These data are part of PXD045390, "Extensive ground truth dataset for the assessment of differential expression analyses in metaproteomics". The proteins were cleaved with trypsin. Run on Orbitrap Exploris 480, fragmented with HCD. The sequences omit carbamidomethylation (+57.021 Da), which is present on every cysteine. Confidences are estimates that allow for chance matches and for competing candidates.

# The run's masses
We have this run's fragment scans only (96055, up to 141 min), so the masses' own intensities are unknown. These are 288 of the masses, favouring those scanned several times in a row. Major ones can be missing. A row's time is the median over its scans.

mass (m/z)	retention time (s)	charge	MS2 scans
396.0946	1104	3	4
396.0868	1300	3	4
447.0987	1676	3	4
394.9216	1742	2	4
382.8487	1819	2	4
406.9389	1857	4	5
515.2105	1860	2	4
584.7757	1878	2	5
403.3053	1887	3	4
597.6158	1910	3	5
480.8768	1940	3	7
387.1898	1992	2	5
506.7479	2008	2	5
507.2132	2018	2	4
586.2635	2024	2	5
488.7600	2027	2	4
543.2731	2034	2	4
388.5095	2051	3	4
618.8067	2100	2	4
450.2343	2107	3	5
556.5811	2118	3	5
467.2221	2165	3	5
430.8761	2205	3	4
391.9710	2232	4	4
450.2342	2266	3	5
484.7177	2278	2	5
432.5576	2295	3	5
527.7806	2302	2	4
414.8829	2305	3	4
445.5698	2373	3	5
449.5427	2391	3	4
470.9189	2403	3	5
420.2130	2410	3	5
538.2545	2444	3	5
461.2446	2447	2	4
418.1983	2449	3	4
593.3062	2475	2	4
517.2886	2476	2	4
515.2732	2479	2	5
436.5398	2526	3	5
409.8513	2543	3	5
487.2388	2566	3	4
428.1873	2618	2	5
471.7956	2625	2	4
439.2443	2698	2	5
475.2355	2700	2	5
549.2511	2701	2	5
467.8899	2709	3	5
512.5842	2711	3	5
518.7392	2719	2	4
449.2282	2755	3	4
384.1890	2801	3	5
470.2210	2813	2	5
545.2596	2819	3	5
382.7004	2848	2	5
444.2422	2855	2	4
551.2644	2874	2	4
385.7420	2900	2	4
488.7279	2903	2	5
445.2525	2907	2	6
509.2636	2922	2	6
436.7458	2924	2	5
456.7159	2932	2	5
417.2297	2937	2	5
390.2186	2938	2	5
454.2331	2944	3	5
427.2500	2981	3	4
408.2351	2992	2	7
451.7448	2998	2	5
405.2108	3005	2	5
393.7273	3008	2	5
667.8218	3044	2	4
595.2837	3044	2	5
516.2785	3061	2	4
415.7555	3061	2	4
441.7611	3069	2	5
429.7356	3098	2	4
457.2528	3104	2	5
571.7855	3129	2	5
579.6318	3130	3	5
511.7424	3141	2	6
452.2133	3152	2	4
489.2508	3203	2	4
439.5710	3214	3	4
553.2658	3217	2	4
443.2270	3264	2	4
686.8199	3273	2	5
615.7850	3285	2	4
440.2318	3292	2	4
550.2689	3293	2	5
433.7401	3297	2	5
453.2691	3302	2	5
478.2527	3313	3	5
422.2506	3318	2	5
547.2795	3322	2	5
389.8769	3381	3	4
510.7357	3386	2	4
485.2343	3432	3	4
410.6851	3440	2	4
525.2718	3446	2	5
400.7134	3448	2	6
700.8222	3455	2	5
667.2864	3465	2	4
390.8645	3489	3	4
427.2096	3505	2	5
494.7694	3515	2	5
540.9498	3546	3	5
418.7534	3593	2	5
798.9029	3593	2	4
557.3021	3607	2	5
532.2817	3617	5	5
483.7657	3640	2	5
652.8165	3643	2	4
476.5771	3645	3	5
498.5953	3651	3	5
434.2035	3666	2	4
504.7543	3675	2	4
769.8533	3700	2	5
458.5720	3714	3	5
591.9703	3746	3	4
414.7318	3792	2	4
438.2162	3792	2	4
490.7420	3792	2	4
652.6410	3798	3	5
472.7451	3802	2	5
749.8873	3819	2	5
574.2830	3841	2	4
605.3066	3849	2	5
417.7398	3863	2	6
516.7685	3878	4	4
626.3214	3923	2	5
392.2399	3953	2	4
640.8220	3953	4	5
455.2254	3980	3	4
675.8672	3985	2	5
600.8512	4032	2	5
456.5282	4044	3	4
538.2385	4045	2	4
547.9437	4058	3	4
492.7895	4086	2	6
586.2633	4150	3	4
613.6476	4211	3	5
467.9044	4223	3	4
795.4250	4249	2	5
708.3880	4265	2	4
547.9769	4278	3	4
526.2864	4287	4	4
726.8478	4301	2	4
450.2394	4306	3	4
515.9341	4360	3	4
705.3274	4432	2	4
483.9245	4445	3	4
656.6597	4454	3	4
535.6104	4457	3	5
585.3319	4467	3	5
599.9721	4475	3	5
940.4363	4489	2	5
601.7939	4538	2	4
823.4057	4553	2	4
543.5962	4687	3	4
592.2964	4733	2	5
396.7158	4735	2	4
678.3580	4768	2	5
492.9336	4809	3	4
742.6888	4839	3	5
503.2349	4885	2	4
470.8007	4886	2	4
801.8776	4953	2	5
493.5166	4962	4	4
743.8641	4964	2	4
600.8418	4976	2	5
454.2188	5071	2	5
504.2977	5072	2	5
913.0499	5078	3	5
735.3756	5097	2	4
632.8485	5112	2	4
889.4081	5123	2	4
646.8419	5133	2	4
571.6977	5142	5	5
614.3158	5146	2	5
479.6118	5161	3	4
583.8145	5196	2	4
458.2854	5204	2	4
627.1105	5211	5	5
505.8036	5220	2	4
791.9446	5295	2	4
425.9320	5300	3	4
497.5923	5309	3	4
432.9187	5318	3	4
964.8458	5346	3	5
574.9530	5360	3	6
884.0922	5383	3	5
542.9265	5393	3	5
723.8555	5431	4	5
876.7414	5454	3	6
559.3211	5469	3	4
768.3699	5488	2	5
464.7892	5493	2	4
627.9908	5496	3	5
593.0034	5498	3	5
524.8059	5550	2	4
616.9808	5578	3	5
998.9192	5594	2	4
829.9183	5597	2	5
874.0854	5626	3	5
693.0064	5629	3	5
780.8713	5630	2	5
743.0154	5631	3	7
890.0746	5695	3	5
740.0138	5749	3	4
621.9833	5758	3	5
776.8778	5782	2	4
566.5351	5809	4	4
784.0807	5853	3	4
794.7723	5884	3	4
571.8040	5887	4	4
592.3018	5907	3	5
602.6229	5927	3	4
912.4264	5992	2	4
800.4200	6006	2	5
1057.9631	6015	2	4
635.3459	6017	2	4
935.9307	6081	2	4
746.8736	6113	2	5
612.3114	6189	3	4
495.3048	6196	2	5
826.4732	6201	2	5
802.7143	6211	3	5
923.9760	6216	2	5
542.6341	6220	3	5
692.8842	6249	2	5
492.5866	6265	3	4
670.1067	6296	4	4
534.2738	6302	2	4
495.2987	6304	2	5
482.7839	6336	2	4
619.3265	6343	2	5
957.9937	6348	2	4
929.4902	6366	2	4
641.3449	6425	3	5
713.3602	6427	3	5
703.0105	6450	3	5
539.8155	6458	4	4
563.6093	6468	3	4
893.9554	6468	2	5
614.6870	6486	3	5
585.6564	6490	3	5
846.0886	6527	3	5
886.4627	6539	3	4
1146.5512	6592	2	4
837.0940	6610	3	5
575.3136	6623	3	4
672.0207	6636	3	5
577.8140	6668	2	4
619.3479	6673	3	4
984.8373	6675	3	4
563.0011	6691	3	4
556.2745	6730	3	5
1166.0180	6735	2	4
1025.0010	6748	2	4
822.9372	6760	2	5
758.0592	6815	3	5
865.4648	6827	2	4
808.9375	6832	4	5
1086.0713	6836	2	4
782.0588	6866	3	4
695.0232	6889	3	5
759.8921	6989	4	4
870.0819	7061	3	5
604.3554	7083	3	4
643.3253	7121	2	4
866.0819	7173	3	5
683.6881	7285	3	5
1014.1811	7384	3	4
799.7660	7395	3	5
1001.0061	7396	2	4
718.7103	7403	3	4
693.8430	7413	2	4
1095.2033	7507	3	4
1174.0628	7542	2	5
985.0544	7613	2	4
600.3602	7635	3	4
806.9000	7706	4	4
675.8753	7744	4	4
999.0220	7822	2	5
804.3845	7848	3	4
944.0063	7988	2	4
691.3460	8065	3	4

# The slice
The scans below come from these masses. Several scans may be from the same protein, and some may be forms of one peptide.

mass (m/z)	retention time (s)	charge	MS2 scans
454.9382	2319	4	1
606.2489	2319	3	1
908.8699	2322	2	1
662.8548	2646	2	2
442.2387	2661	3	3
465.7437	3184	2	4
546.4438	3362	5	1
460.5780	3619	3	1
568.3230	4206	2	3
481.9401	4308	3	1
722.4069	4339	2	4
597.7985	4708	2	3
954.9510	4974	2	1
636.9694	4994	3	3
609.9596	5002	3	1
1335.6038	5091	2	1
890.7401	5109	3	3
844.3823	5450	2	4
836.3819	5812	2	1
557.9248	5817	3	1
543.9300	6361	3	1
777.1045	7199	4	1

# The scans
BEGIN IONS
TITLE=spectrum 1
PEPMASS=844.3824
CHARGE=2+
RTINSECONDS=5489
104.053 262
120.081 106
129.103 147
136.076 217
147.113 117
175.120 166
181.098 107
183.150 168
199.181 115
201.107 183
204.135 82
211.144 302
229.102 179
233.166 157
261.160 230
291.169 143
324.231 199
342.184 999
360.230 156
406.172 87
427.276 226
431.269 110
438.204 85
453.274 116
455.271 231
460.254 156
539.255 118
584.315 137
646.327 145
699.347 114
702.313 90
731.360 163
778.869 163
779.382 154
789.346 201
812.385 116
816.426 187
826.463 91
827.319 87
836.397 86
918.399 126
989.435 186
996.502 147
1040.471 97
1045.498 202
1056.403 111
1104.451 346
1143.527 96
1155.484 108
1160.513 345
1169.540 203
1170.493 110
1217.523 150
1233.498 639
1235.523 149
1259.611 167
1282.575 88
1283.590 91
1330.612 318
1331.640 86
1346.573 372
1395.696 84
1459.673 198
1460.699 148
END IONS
Sequence: MPLIEDAESYTM[Oxidation]SGK
Chance of being right: 0.99
Other contenders: none
Ion assignments:
342.184	b3
1233.498	y11
1346.573	y12
1104.451	y10
211.144	int PL
104.053	M immonium
455.271	b4
427.276	a4
136.076	Y immonium
789.346	y7
324.231	int PLI
1459.673	y13
989.435	y9
201.107	a2
229.102	b2
183.150	int PL-CO
778.869	y14++
129.103	y1-H2O
291.169	y3
584.315	b5
918.399	y8
539.255	y5
147.113	y1
812.385	precursor-CH4SO++
453.274	int PLIE
699.347	b6
702.313	y6
438.204	y4
204.135	y2

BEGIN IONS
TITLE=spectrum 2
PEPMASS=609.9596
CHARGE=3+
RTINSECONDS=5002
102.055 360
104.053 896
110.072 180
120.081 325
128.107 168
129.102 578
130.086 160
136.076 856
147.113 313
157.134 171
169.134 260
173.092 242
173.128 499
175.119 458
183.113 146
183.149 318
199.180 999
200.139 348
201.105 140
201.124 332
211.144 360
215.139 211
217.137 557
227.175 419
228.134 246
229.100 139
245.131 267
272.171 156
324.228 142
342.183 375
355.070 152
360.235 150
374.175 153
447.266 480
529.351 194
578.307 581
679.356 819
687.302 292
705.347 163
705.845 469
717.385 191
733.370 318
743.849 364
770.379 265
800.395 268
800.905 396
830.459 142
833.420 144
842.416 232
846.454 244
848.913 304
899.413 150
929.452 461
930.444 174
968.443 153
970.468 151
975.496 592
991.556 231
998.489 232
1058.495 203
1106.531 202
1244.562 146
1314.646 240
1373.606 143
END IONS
Against scan 1, this peptide measures about 140.11 Da heavier. The peaks in common include that scan's b2 and b3. Shifted by that mass: that scan's y4 to 578.307 (y5 here), y5 to 679.356 (y6 here), y6 to 842.416 (y7 here), y7 to 929.452 (y8 here), y8 to 1058.495 (y9 here).
Sequence: MPLIEDAESYTMSGKR
Chance of being right: 0.99
Other contenders: none
Ion assignments:
104.053	M immonium
136.076	Y immonium
679.356	y6
578.307	y5
447.266	y4
929.452	y8
175.119	y1
342.183	b3
743.849	y13++
102.055	E immonium
848.913	y15++
687.302	y12++
800.395	y14++
770.379	b7
842.416	y7
1058.495	y9
968.443	b9-H2O
360.235	y3
899.413	b8
1244.562	y11
1373.606	y12
324.228	int PLI
201.105	a2
229.100	b2
Apparently also in the isolation window: IMEIDGSDIVK, charge 2, m/z 610.31; its peaks: y1 147.113, b2 245.131, b3 374.175, y7 733.370, y8 846.454, y9 975.496

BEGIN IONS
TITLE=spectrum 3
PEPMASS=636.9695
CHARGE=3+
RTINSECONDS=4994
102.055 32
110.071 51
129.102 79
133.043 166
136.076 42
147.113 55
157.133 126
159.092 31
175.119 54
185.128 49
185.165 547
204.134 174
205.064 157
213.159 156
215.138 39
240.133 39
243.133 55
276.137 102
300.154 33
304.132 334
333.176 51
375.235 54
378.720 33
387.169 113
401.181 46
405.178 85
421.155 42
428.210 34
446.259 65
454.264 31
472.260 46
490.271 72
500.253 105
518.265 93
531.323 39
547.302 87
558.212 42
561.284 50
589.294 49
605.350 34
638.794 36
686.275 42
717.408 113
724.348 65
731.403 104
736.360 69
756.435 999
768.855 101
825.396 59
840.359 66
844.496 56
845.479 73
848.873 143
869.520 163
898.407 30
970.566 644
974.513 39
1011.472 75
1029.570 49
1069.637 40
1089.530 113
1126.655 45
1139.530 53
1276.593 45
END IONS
Sequence: LVCPYHQWTYDLEGK
Chance of being right: 0.99
Other contenders: none
Ion assignments:
185.165	a2
204.134	y2
133.043	C(cam) immonium
213.159	b2
848.873	y13++
768.855	y12++
129.102	y1-H2O
1011.472	y8
840.359	y13-NH3++
446.259	y4
724.348	y6
825.396	y7
147.113	y1
1139.530	y9
110.071	H immonium
333.176	y3
561.284	y5
1276.593	y10
421.155	int CPY
136.076	Y immonium
558.212	int CPYH
638.794	y10++
300.154	int LEG
102.055	E immonium
159.092	W immonium
Apparently also in the isolation window: M[Oxidation]GVTLPQGVLSR, charge 2, m/z 637.35; its peaks: y1 175.119, b2 205.064, b3 304.132, y3 375.235, b4 405.178, b5 518.265, y5 531.323, y7 756.435, y8 869.520, y9 970.566, y10 1069.637, y11 1126.655

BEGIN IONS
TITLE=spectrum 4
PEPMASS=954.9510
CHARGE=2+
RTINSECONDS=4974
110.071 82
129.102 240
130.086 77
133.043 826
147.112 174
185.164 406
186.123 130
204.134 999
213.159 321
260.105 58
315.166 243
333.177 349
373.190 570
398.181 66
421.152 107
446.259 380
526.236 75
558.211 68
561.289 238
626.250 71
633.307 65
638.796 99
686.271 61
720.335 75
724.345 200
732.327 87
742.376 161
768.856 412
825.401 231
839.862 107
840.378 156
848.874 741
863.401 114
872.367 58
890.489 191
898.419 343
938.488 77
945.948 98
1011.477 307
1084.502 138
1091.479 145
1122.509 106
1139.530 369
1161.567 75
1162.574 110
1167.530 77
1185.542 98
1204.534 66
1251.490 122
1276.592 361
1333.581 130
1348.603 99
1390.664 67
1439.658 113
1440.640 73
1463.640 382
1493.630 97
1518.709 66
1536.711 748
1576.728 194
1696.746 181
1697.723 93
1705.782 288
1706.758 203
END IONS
Same neutral mass as scan 3, in a different charge state and at about the same time. Shared peaks include that scan's y6, y7, y8, y9, y10, y10++, y12++ and y13++.
Sequence: LVCPYHQWTYDLEGK
Chance of being right: 0.99
Other contenders: none
Ion assignments:
204.134	y2
133.043	C(cam) immonium
1536.711	y12
848.874	y13++
373.190	b3
768.856	y12++
185.164	a2
1463.640	b11
446.259	y4
1139.530	y9
1276.592	y10
333.177	y3
898.419	b7
213.159	b2
1011.477	y8
1705.782	b13
315.166	y3-H2O
129.102	y1-H2O
561.289	y5
825.401	y7
724.345	y6
1576.728	b12
1696.746	y13
147.112	y1
1084.502	b8
186.123	y2-H2O
1439.658	y11
421.152	int CPY
839.862	y13-H2O++
1122.509	y9-NH3
1348.603	b10
638.796	y10++
1185.542	b9
945.948	precursor-H2O++
732.327	b11++
110.071	H immonium
130.086	y1-NH3
1167.530	b9-H2O
720.335	y11++
558.211	int CPYH
398.181	int PYH
1518.709	y12-H2O
633.307	b5
260.105	int VC

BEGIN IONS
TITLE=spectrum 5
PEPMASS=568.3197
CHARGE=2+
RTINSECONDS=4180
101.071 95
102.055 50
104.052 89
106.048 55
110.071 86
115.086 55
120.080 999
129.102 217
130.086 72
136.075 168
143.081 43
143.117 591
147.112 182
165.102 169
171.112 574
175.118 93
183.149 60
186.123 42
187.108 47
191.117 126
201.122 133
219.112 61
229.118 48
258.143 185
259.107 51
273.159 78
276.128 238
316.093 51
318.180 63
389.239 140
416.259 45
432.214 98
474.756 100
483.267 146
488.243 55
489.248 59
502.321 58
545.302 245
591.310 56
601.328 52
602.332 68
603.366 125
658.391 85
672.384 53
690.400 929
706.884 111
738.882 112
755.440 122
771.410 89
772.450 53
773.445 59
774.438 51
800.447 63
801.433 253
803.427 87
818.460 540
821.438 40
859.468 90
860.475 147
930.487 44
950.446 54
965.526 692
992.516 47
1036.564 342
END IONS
Sequence: VAFQSTIIEK
Chance of being right: 0.99
Other contenders: none
Ion assignments:
120.080	F immonium
690.400	y6
965.526	y8
143.117	a2
171.112	b2
818.460	y7
1036.564	y9
801.433	y7-NH3
129.102	y1-H2O
258.143	y2-H2O
147.112	y1
483.267	y8++
389.239	y3
191.117	int AF-CO
603.366	y5
474.756	y8-NH3++
101.071	Q immonium
130.086	y1-NH3
318.180	b3
800.447	y7-H2O
219.112	int AF
502.321	y4
672.384	y6-H2O
102.055	E immonium

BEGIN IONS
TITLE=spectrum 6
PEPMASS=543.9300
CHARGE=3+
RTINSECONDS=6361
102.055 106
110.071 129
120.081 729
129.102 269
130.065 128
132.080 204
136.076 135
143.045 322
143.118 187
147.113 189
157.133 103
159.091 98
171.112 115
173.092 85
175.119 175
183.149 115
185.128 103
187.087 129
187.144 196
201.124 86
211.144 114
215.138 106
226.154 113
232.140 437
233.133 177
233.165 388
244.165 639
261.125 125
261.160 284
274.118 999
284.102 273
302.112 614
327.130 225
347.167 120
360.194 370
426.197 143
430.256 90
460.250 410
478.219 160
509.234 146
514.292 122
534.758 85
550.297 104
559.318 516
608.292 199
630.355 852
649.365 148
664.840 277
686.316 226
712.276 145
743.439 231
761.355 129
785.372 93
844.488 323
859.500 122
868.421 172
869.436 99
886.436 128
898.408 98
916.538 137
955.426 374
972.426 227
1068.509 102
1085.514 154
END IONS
Sequence: DWLFIGHDCELPK
Chance of being right: 0.99
Other contenders: none
Ion assignments:
274.118	a2
120.081	F immonium
244.165	y2
302.112	b2
955.426	y8
664.840	y11++
284.102	b2-H2O
129.102	y1-H2O
608.292	y10++
147.113	y1
478.219	y8++
761.355	y6
110.071	H immonium
226.154	y2-H2O
102.055	E immonium
1068.509	y9
869.436	b7
159.091	W immonium
898.408	y7
534.758	y9++
Apparently also in the isolation window: M[Oxidation]IVPNDVTIAVIDGR, charge 3, m/z 543.63; its peaks: y1 175.119, y2 232.140, b2 261.125, y3 347.167, b3 360.194, y4 460.250, y5 559.318, y6 630.355, b6 686.316, y7 743.439, y8 844.488, b8 886.436

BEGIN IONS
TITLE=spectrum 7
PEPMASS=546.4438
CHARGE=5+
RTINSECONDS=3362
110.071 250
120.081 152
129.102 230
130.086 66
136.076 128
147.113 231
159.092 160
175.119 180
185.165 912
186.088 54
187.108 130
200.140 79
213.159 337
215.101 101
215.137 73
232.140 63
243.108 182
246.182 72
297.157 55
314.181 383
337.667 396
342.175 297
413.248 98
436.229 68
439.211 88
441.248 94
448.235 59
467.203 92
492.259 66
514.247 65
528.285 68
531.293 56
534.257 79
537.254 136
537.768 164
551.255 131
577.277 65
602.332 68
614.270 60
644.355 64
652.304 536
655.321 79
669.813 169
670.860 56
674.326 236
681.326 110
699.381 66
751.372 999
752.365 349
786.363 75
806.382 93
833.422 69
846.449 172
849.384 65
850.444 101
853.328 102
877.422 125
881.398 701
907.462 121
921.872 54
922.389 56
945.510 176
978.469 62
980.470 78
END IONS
Sequence: LVWENNRECYHCAANHPELCR
Chance of being right: 0.90
Other contenders: none
Ion assignments:
185.165	a2
337.667	y5++
213.159	b2
110.071	H immonium
674.326	y5
175.119	y1
159.092	W immonium
136.076	Y immonium
534.257	y9++
528.285	b4
577.277	y4
978.469	y8-H2O
614.270	y10++
448.235	y3

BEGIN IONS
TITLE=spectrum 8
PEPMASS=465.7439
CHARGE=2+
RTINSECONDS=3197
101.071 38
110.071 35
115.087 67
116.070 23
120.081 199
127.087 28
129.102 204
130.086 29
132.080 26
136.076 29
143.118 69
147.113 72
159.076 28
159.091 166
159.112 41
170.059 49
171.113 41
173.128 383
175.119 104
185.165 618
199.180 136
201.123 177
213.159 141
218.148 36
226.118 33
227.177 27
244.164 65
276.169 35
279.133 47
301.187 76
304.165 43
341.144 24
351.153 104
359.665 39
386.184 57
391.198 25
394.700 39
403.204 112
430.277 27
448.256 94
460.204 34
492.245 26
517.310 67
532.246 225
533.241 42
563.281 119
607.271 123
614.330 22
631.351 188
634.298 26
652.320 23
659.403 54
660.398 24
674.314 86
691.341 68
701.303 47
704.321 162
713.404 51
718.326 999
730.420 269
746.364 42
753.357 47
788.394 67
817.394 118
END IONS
Sequence: LVWENNR
Chance of being right: 0.99
Other contenders: none
Ion assignments:
718.326	y5
185.165	a2
532.246	y4
159.091	W immonium
213.159	b2
817.394	y6
403.204	y3
175.119	y1
351.153	y5-NH3++
701.303	y5-NH3
359.665	y5++
Apparently also in the isolation window: FKDTDPQDFGPK, charge 3, m/z 465.56; its peaks: y1 147.113, y2 244.164, b2 276.169, y3 301.187, b3 391.198, y4 448.256, b4 492.245, y5 563.281, b5 607.271, y6 691.341, b6 704.321, y7 788.394

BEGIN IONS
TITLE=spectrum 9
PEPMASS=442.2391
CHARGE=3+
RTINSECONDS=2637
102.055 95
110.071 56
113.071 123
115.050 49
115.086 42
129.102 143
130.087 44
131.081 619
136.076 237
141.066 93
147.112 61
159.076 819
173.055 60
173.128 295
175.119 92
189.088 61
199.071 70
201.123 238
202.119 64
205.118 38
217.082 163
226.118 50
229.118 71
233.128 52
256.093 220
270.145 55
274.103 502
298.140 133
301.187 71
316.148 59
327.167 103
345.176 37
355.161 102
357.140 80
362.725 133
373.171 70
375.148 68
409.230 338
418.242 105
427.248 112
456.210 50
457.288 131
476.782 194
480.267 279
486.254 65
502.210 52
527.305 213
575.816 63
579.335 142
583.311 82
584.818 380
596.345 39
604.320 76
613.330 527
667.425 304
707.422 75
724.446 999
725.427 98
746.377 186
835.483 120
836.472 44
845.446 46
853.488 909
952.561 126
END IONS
Sequence: DKIEPYVAPHR
Chance of being right: 0.85
Other contenders: none
Ion assignments:
409.230	y3
480.267	y4
136.076	Y immonium
746.377	b6
579.335	y5
102.055	E immonium
175.119	y1
583.311	b5
486.254	b4
110.071	H immonium
226.118	b2-H2O
845.446	b7
596.345	y10-H2O++
205.118	y3++
Apparently also in the isolation window: TGDTVEGPIRGPK, charge 3, m/z 442.90; its peaks: y1 147.112, b2 159.076, b3 274.103, y3 301.187, b4 375.148, y4 457.288, y6 667.425, y7 724.446, y8 853.488, y9 952.561

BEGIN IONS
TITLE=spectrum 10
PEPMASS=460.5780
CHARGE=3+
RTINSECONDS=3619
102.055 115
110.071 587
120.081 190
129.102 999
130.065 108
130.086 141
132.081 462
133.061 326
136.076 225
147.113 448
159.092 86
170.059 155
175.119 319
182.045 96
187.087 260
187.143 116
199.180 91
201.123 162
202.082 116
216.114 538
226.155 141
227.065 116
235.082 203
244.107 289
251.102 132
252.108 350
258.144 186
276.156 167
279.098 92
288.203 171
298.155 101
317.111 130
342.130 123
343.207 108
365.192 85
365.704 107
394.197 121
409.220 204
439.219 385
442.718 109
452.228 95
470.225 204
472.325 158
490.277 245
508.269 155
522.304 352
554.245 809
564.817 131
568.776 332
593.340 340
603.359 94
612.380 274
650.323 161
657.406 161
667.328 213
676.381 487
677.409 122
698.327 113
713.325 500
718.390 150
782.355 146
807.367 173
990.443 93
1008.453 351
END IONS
Sequence: NHLLGDHAISFR
Chance of being right: 0.99
Other contenders: none
Ion assignments:
110.071	H immonium
522.304	y4
252.108	b2
593.340	y5
175.119	y1
409.220	y3
235.082	b2-NH3
120.081	F immonium
650.323	b6
508.269	y9++
564.817	y10++
394.197	b7++
442.718	y8-H2O++
365.704	y6++
365.192	b3

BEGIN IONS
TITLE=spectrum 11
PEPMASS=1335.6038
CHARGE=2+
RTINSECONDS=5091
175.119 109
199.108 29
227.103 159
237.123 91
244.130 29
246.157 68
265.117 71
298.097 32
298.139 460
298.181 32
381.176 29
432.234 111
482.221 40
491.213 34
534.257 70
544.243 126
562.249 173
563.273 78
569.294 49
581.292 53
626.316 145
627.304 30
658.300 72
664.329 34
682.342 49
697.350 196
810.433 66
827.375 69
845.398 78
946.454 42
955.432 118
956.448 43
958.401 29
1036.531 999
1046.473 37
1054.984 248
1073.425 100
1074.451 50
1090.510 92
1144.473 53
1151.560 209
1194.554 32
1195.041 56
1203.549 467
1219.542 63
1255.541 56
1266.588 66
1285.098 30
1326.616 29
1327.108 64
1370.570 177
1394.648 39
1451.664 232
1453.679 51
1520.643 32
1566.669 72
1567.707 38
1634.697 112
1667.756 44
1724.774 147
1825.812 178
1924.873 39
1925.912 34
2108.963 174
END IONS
Sequence: TYPEAPSVTGTDGGADDPEIAGHWAR
Chance of being right: 0.99
Other contenders: none
Ion assignments:
1036.531	y9
1203.549	y24++
298.139	int PEA
1054.984	y21++
1451.664	y14
1151.560	y10
697.350	y6
1825.812	y18
2108.963	y21
562.249	b5
227.103	int PE
1724.774	y17
626.316	y5
544.243	b5-H2O
1634.697	b17
432.234	y3
175.119	y1
1090.510	y22++
237.123	a2
845.398	b8
265.117	b2
534.257	a5
246.157	y2
1266.588	y11
810.433	y7
1327.108	precursor-NH3++
1219.542	b12
1195.041	y24-NH3++
581.292	int PEAPSV
569.294	y4
1667.756	y16
946.454	b9
482.221	int PEAPS
1394.648	y13
1924.873	y19
1046.473	y21-NH3++
491.213	b4
1194.554	y24-H2O++
1285.098	y25++
1326.616	precursor-H2O++
199.108	int PE-CO

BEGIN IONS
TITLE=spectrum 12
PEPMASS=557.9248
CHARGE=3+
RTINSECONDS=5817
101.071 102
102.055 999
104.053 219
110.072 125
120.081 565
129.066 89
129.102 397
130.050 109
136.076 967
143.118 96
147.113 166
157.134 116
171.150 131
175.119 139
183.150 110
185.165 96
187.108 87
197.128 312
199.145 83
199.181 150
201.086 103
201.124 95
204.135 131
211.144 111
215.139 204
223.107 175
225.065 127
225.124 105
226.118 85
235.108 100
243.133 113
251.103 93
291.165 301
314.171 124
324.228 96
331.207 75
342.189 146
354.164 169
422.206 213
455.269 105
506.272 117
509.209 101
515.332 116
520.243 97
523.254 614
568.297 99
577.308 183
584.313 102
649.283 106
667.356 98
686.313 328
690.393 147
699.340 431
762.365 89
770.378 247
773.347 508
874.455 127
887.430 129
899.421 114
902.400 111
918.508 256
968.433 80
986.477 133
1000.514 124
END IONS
Against scan 1, the neutral mass is about 16.00 Da lighter. The peaks in common include scan 1's b3, b4, b5, b6, y1, y2 and y3. Shifted by that mass: scan 1's y4 to 422.206, y5 to 523.254, y6 to 686.313, y7 to 773.347, y8 to 902.400.
Sequence: MPLIEDAESYTMSGK
Chance of being right: 0.99
Other contenders: none
Ion assignments:
102.055	E immonium
136.076	Y immonium
523.254	y5
773.347	y7
699.340	b6
129.102	y1-H2O
686.313	y6
291.165	y3
770.378	b7
104.053	M immonium
422.206	y4
215.139	int IE-CO
223.107	int SY-CO
147.113	y1
342.189	b3
204.135	y2
899.421	b8
243.133	int IE
902.400	y8
211.144	int PL
183.150	int PL-CO
225.124	int IE-H2O
455.269	b4
201.086	int AE
584.313	b5
568.297	int PLIED
324.228	int PLI
251.103	int SY
187.108	y2-NH3
968.433	b9-H2O

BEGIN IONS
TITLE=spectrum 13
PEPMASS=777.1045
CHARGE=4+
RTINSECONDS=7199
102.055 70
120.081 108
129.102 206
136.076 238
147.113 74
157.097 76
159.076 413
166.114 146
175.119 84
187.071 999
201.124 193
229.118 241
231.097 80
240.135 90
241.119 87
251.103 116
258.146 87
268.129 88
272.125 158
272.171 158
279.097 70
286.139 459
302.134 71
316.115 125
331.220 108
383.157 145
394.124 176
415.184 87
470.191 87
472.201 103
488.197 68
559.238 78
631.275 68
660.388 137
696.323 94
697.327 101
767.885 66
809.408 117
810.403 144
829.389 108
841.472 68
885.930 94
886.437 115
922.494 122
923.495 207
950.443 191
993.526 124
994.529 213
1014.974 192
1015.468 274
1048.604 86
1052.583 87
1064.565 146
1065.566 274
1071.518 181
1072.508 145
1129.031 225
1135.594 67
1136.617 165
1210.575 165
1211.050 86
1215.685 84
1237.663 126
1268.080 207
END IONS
Sequence: DAVEGVDYDLEELTHVWTETNDQDRR
Chance of being right: 0.99
Other contenders: none
Ion assignments:
187.071	b2
286.139	b3
159.076	a2
1015.468	y8-H2O
229.118	int VE
136.076	Y immonium
1129.031	y18++
1268.080	y20++
129.102	int GV-CO
201.124	int VE-CO
1014.974	y16++
950.443	y15++
1071.518	y17++
394.124	int DYD
1210.575	y19++
272.125	int GVD
166.114	y2++
251.103	int DY-CO
886.437	y14++ M+1
829.389	y13++
331.220	y2
472.201	b5
885.930	y14++
268.129	b3-H2O
258.146	a3
415.184	b4
175.119	y1
231.097	int TE
157.097	int GV
279.097	int DY
102.055	E immonium

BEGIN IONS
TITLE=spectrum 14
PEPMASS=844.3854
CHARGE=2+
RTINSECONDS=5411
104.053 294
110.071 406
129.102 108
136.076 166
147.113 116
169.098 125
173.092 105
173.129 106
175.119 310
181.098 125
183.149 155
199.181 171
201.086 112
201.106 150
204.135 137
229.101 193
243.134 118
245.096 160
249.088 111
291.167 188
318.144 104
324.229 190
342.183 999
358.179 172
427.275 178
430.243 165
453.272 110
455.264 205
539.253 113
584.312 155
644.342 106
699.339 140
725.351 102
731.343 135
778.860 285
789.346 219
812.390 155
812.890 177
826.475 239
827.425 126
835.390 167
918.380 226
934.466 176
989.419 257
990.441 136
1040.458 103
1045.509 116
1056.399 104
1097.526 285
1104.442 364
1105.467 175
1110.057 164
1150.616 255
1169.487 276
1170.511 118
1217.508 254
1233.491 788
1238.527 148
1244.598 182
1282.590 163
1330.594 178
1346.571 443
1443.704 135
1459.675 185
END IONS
Same precursor as scan 1. The peaks in common include scan 1's y7, y8, y9, y10, y11, y12, y13 and y14++.
Sequence: MPLIEDAESYTM[Oxidation]SGK
Chance of being right: 0.99
Other contenders: none
Ion assignments:
342.183	b3
1233.491	y11
1346.571	y12
1104.442	y10
104.053	M immonium
778.860	y14++
989.419	y9
918.380	y8
789.346	y7
455.264	b4
229.101	b2
324.229	int PLI
291.167	y3
1459.675	y13
427.275	a4
835.390	precursor-H2O++
136.076	Y immonium
584.312	b5
201.106	a2
699.339	b6
204.135	y2
243.134	int IE
147.113	y1
539.253	y5
201.086	int AE
249.088	int TM[Oxidation]
453.272	int PLIE
129.102	y1-H2O
173.092	int AE-CO
1040.458	y10-CH4SO
725.351	y7-CH4SO

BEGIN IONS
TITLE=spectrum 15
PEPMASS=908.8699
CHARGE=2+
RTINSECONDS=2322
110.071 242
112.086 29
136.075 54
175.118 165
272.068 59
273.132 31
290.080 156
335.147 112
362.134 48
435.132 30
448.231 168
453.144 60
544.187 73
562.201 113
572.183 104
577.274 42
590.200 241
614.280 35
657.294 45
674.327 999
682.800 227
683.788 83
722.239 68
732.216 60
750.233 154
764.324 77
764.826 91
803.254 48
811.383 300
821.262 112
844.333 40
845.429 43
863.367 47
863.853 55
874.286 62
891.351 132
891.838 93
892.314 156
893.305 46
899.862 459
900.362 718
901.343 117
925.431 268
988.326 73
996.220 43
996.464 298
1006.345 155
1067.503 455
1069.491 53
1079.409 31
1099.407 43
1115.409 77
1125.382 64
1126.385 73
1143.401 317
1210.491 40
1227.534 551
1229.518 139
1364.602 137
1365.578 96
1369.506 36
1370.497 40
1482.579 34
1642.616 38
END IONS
Compared with scan 7, this peptide measures about 911.46 Da lighter. Recurring here: scan 7's y1, y3, y4, y5 and y10++.
Sequence: ECYHCAANHPELCR
Chance of being right: 0.99
Other contenders: none
Ion assignments:
674.327	y5
900.362	precursor-NH3++
1227.534	y10
899.862	precursor-H2O++
1067.503	y9
1143.401	b9
811.383	y6
996.464	y8
925.431	y7
110.071	H immonium
590.200	b4
682.800	y11++
448.231	y3
175.118	y1
290.080	b2
892.314	b7
1006.345	b8
750.233	b5
1364.602	y11
335.147	y2
821.262	b6
572.183	b4-H2O
764.826	y12++ M+1
764.324	y12++
1115.409	a9
1126.385	b9-NH3
988.326	b8-H2O
722.239	a5
1125.382	b9-H2O
874.286	b7-H2O
732.216	b5-H2O
453.144	b3
272.068	b2-H2O
136.075	Y immonium
803.254	b6-H2O
657.294	y5-NH3
577.274	y4
1370.497	b11 M+1
844.333	y13++
1210.491	y10-NH3
1642.616	b13
1369.506	b11
614.280	y10++
1482.579	b12
435.132	b3-H2O
112.086	R-NH3 immonium

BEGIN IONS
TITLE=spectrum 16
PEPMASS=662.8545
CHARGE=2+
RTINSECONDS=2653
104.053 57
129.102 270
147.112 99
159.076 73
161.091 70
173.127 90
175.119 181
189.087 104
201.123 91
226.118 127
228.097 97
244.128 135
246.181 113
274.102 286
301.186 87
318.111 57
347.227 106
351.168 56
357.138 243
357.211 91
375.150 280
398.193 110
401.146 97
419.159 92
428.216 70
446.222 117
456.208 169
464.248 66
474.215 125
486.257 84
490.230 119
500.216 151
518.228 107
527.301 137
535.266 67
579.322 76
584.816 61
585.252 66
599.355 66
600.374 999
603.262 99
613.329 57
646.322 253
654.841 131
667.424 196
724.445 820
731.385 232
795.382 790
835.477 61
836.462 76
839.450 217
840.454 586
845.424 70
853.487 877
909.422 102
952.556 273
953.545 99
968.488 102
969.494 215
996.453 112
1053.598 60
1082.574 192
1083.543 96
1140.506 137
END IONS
Same neutral mass as scan 9, at another charge and at about the same time. Shared peaks include scan 9's b4, y1 and y5.
Sequence: DKIEPYVAPHR
Chance of being right: 0.90
Other contenders: none
Ion assignments:
839.450	y7
175.119	y1
244.128	b2
226.118	b2-H2O
968.488	y8
357.211	b3
486.257	b4
579.322	y5
845.424	b7
Apparently also in the isolation window: TGDTVEGPIRGPK, charge 2, m/z 663.85; its peaks: y1 147.112, b2 159.076, b3 274.102, y3 301.186, b4 375.150, b5 474.215, b6 603.262, y6 667.424, y7 724.445, y8 853.487, y9 952.556, y10 1053.598, b11 1083.543

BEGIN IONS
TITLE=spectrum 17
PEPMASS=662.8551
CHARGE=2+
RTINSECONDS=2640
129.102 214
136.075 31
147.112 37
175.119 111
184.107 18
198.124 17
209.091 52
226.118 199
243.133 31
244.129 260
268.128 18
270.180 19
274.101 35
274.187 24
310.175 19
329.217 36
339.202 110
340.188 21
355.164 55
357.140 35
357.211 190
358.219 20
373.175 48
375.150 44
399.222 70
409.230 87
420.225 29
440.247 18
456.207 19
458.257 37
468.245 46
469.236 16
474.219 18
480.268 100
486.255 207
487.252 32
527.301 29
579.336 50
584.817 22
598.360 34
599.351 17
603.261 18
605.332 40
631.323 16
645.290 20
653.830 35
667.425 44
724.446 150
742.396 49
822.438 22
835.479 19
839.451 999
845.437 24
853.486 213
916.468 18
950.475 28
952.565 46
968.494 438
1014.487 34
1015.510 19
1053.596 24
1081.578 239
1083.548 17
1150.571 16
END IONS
Same neutral mass as scan 9, at another charge and at about the same time. Shared peaks include scan 9's b4, b7, y1, y3, y4 and y5.
Sequence: DKIEPYVAPHR
Chance of being right: 0.99
Other contenders: none
Ion assignments:
839.451	y7
968.494	y8
244.129	b2
1081.578	y9
486.255	b4
226.118	b2-H2O
357.211	b3
175.119	y1
339.202	b3-H2O
480.268	y4
409.230	y3
579.336	y5
742.396	y6
468.245	b4-H2O
605.332	y10++
458.257	a4
329.217	a3
243.133	int IE
136.075	Y immonium
420.225	y7++
950.475	y8-H2O
845.437	b7
340.188	b3-NH3
916.468	b8
Apparently also in the isolation window: TGDTVEGPIRGPK, charge 2, m/z 663.85; its peaks: y1 147.112, b3 274.101, b4 375.150, b5 474.219, b6 603.261, y6 667.425, y7 724.446, y8 853.486, y10 1053.596, b11 1083.548

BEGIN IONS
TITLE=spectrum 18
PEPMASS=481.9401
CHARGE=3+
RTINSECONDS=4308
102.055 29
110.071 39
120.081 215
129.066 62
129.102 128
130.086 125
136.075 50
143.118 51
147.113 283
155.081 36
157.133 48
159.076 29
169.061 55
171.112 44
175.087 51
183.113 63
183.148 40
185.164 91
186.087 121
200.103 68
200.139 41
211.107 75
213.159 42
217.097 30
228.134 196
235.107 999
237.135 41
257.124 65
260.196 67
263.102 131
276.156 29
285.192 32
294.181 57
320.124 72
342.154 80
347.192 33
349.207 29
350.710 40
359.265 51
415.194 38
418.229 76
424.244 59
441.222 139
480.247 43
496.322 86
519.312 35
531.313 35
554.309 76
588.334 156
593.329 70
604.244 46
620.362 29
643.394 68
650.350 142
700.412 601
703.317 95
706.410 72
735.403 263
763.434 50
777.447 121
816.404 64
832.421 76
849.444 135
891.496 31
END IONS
Sequence: VLPLSANETAVTTK
Chance of being right: 0.90
Other contenders: none
Ion assignments:
147.113	y1
129.102	y1-H2O
130.086	y1-NH3
185.164	a2
213.159	b2
519.312	y5
102.055	E immonium
349.207	y3
620.362	y6
Apparently also in the isolation window: AGAIFDIQK, charge 2, m/z 481.77; its peaks: b2 129.066, b3 200.103, y5 650.350, y6 763.434, y8 891.496

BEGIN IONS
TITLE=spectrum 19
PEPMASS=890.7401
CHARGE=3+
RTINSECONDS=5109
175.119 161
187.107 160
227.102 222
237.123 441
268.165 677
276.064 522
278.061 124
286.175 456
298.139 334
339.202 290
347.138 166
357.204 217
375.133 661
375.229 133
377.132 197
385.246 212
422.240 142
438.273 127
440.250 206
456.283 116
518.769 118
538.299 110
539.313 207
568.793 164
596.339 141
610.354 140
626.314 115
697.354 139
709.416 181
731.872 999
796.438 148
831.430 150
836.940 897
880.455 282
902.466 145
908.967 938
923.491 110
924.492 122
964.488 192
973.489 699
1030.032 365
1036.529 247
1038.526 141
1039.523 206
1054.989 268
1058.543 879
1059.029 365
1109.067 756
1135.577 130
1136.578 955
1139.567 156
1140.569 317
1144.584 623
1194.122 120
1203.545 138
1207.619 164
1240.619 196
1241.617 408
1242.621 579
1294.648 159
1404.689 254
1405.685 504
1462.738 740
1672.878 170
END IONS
The same neutral mass as scan 11, at another charge and at about the same time. Recurring here: scan 11's y1, y5, y6, y9, y21++ and y24++.
Sequence: TYPEAPSVTGTDGGADDPEIAGHWAR
Chance of being right: 0.60
Other contenders: none
Ion assignments:
237.123	a2
1054.989	y21++
1036.529	y9
175.119	y1
697.354	y6
1203.545	y24++
518.769	y9++
626.314	y5
Apparently also in the isolation window: VSVVATGLEGSPLPASAPHAAEQVQTR, charge 3, m/z 891.47; its peaks: b2 187.107, b3 286.175, b4 385.246, b5 456.283, y7 831.430, y8 902.466, y9 1039.523, y10 1136.578, y11 1207.619, y12 1294.648, y14 1462.738, y16 1672.878

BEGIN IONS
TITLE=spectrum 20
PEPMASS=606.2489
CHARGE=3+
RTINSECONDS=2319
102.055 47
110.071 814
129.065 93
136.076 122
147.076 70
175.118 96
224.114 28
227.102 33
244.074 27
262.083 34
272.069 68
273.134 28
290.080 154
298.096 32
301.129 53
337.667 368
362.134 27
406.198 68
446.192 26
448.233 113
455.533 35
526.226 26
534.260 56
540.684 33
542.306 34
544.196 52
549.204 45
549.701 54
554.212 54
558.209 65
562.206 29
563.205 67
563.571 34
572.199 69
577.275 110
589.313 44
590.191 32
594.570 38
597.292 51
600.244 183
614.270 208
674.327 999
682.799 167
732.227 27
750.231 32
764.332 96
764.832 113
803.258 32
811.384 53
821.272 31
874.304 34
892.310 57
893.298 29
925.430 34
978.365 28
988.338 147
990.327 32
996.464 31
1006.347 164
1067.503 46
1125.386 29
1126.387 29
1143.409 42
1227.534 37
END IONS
The same neutral mass as scan 15, at another charge and at about the same time. Recurring here: that scan's y6, y7, y8, y9, y10, y10++, y11++ and y12++.
Sequence: ECYHCAANHPELCR
Chance of being right: 0.99
Other contenders: none
Ion assignments:
674.327	y5
110.071	H immonium
337.667	y5++
614.270	y10++
600.244	precursor-H2O+++
682.799	y11++
1006.347	b8
290.080	b2
988.338	b8-H2O
136.076	Y immonium
764.832	y12++ M+1
448.233	y3
577.275	y4
764.332	y12++
175.118	y1
406.198	y6++
272.069	b2-H2O
563.205	b9-H2O++
892.310	b7
534.260	y9++
301.129	int YH
811.384	y6
102.055	a1
1067.503	y9
1143.409	b9
1227.534	y10
455.533	y11+++
925.430	y7
262.083	a2
227.102	int PE
298.096	int HC
750.231	b5
803.258	b6-H2O
821.272	b6
996.464	y8
1126.387	b9-NH3
1125.386	b9-H2O
273.134	int YH-CO
732.227	b5-H2O

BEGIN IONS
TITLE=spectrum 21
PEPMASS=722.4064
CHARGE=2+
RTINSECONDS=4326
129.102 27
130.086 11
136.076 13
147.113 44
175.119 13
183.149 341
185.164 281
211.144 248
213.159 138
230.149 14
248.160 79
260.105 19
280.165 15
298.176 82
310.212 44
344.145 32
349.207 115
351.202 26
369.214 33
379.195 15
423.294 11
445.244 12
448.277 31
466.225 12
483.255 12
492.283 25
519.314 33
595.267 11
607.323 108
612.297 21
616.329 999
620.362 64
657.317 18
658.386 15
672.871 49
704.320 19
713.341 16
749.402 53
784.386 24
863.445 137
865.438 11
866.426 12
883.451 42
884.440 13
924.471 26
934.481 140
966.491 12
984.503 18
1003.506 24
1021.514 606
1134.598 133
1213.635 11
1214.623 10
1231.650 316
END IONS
The same neutral mass as scan 18, at another charge and at about the same time. Recurring here: that scan's b2, y1, y3, y5 and y6.
Sequence: VLPLSANETAVTTK
Chance of being right: 0.99
Other contenders: none
Ion assignments:
616.329	y12++
1021.514	y10
183.149	int LP-CO
1231.650	y12
185.164	a2
211.144	int LP
934.481	y9
213.159	b2
863.445	y8
1134.598	y11
349.207	y3
607.323	y12-H2O++
298.176	int PLS
248.160	y2
620.362	y6
749.402	y7
672.871	y13++
147.113	y1
310.212	b3
519.314	y5
369.214	int PLSA
448.277	y4
129.102	y1-H2O
1003.506	y10-H2O
612.297	int PLSANE
280.165	int PLS-H2O
230.149	y2-H2O
483.255	int PLSAN
130.086	y1-NH3
1213.635	y12-H2O
423.294	b4
1214.623	y12-NH3

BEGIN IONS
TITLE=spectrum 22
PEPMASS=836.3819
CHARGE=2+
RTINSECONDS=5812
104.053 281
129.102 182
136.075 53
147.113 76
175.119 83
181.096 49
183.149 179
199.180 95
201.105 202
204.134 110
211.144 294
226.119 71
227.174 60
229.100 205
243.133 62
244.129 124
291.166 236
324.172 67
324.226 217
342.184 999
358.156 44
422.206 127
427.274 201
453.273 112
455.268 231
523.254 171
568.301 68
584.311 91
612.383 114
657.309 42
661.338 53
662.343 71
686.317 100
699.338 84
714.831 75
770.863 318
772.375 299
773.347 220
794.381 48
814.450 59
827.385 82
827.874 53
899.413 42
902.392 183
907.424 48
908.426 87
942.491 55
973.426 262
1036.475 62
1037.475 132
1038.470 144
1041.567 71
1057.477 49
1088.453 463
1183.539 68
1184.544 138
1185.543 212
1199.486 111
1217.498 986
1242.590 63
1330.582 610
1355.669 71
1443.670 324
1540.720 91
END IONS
Same neutral mass as scan 12, at another charge and at about the same time. The peaks in common include scan 12's y1, y2, y3, y4, y5, y6, y7 and y8.
Sequence: MPLIEDAESYTMSGK
Chance of being right: 0.99
Other contenders: none
Ion assignments:
342.184	b3
1217.498	y11
1330.582	y12
1088.453	y10
1443.670	y13
770.863	y14++
211.144	int PL
104.053	M immonium
973.426	y9
291.166	y3
455.268	b4
773.347	y7
324.226	int PLI
229.100	b2
201.105	a2
427.274	a4
902.392	y8
129.102	y1-H2O
183.149	int PL-CO
523.254	y5
422.206	y4
453.273	int PLIE
1199.486	y11-H2O
204.134	y2
686.317	y6
199.180	int LI-CO
584.311	b5
1540.720	y14
699.338	b6
827.385	precursor-H2O++
147.113	y1
568.301	int PLIED
324.172	b3-H2O
243.133	int IE
227.174	int LI
827.874	precursor-NH3++
136.075	Y immonium
899.413	b8

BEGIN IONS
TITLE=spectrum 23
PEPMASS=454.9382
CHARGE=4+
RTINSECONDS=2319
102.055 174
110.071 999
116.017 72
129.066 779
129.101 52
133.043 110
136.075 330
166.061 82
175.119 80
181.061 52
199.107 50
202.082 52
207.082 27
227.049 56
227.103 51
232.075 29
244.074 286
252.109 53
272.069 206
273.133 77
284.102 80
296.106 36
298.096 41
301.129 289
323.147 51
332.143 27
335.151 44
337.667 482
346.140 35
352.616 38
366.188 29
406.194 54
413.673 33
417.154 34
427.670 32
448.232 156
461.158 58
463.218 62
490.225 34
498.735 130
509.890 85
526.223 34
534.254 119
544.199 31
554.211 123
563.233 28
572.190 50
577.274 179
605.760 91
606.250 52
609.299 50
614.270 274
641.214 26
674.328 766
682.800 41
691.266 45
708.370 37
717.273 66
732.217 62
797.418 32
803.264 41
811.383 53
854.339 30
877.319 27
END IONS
The same neutral mass as scan 20, in a different charge state and at about the same time. Shared peaks include that scan's y4, y5, y5++, y6, y6++, y9++, y10++ and y11++.
Sequence: ECYHCAANHPELCR
Chance of being right: 0.99
Other contenders: none
Ion assignments:
110.071	H immonium
674.328	y5
337.667	y5++
136.075	Y immonium
301.129	int YH
614.270	y10++
272.069	b2-H2O
577.274	y4
102.055	a1
448.232	y3
498.735	y8++
534.254	y9++
133.043	C(cam) immonium
605.760	y10-NH3++
509.890	y12+++
175.119	y1
273.133	int YH-CO
732.217	b5-H2O
463.218	y7++
461.158	int CYH
406.194	y6++
252.109	int NH
811.383	y6
606.250	precursor+++
227.103	int PE
323.147	int ANH
572.190	b4-H2O
199.107	int PE-CO
335.151	y2
298.096	int HC
803.264	b6-H2O
682.800	y11++
417.154	int CAAN
490.225	y8-NH3++
232.075	int CA
563.233	y13+++

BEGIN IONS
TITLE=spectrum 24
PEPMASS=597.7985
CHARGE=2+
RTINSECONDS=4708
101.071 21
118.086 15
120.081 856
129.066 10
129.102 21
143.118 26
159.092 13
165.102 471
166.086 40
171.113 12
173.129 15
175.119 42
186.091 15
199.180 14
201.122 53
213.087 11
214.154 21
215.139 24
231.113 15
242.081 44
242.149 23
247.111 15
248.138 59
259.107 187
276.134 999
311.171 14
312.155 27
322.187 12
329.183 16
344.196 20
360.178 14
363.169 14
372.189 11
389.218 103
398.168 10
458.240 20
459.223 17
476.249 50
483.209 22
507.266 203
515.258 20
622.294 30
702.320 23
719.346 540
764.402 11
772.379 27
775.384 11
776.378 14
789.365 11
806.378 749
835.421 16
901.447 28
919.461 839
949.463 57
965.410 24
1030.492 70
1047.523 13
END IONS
Sequence: FQISPDGQFR
Chance of being right: 0.99
Other contenders: none
Ion assignments:
276.134	b2
120.081	F immonium
919.461	y8
806.378	y7
719.346	y6
507.266	y4
259.107	b2-NH3
389.218	b3
1030.492	y9-NH3
248.138	a2
201.122	int IS
476.249	b4
175.119	y1
622.294	y5
901.447	y8-H2O
242.149	int QI
702.320	y6-NH3
101.071	Q immonium
214.154	int QI-CO
458.240	b4-H2O
515.258	y9-H2O++
459.223	b4-NH3
329.183	int QIS
173.129	int IS-CO
311.171	int QIS-H2O
360.178	y6++
1047.523	y9
322.187	y2
213.087	int PD
372.189	b3-NH3
398.168	int PDGQ

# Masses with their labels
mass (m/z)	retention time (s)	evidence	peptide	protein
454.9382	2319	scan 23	ECYHCAANHPELCR	Ring hydroxylating dioxygenase subunit (Q1MKP5)
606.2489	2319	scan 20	ECYHCAANHPELCR	Ring hydroxylating dioxygenase subunit (Q1MKP5)
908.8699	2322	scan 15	ECYHCAANHPELCR	Ring hydroxylating dioxygenase subunit (Q1MKP5)
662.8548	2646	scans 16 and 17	DKIEPYVAPHR	Ring hydroxylating dioxygenase subunit (Q1MKP5)
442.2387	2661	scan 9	DKIEPYVAPHR	Ring hydroxylating dioxygenase subunit (Q1MKP5)
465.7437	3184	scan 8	LVWENNR	Ring hydroxylating dioxygenase subunit (Q1MKP5)
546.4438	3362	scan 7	LVWENNRECYHCAANHPELCR	Ring hydroxylating dioxygenase subunit (Q1MKP5)
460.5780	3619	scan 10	NHLLGDHAISFR	Ring hydroxylating dioxygenase subunit (Q1MKP5)
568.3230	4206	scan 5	VAFQSTIIEK	Ring hydroxylating dioxygenase subunit (Q1MKP5)
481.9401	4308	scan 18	VLPLSANETAVTTK	Ring hydroxylating dioxygenase subunit (Q1MKP5)
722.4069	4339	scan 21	VLPLSANETAVTTK	Ring hydroxylating dioxygenase subunit (Q1MKP5)
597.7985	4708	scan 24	FQISPDGQFR	Ring hydroxylating dioxygenase subunit (Q1MKP5)
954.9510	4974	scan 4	LVCPYHQWTYDLEGK	Ring hydroxylating dioxygenase subunit (Q1MKP5)
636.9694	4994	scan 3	LVCPYHQWTYDLEGK	Ring hydroxylating dioxygenase subunit (Q1MKP5)
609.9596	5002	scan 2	MPLIEDAESYTMSGKR	Ring hydroxylating dioxygenase subunit (Q1MKP5)
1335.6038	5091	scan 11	TYPEAPSVTGTDGGADDPEIAGHWAR	Ring hydroxylating dioxygenase subunit (Q1MKP5)
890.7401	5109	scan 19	TYPEAPSVTGTDGGADDPEIAGHWAR (uncertain)	Ring hydroxylating dioxygenase subunit (Q1MKP5), if the peptide is right
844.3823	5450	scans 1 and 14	MPLIEDAESYTM[Oxidation]SGK	Ring hydroxylating dioxygenase subunit (Q1MKP5)
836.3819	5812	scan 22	MPLIEDAESYTMSGK	Ring hydroxylating dioxygenase subunit (Q1MKP5)
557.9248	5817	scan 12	MPLIEDAESYTMSGK	Ring hydroxylating dioxygenase subunit (Q1MKP5)
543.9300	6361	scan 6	DWLFIGHDCELPK	Ring hydroxylating dioxygenase subunit (Q1MKP5)
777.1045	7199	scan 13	DAVEGVDYDLEELTHVWTETNDQDRR	Ring hydroxylating dioxygenase subunit (Q1MKP5)

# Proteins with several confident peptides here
- Scans 1, 2, 3, 4, 5, 6, 7, 8, 9, 10, 11, 12, 13, 14, 15, 16, 17, 18, 20, 21, 22, 23 and 24: 14 peptides of Ring hydroxylating dioxygenase subunit (RL0962, Q1MKP5, Rhizobium johnstonii). These scans cover residues 48-60, 109-123, 169-179, 185-194, 199-245, 255-264, 268-283, 311-336 and 342-367 of its 420 residues. Scan 19 may belong here too.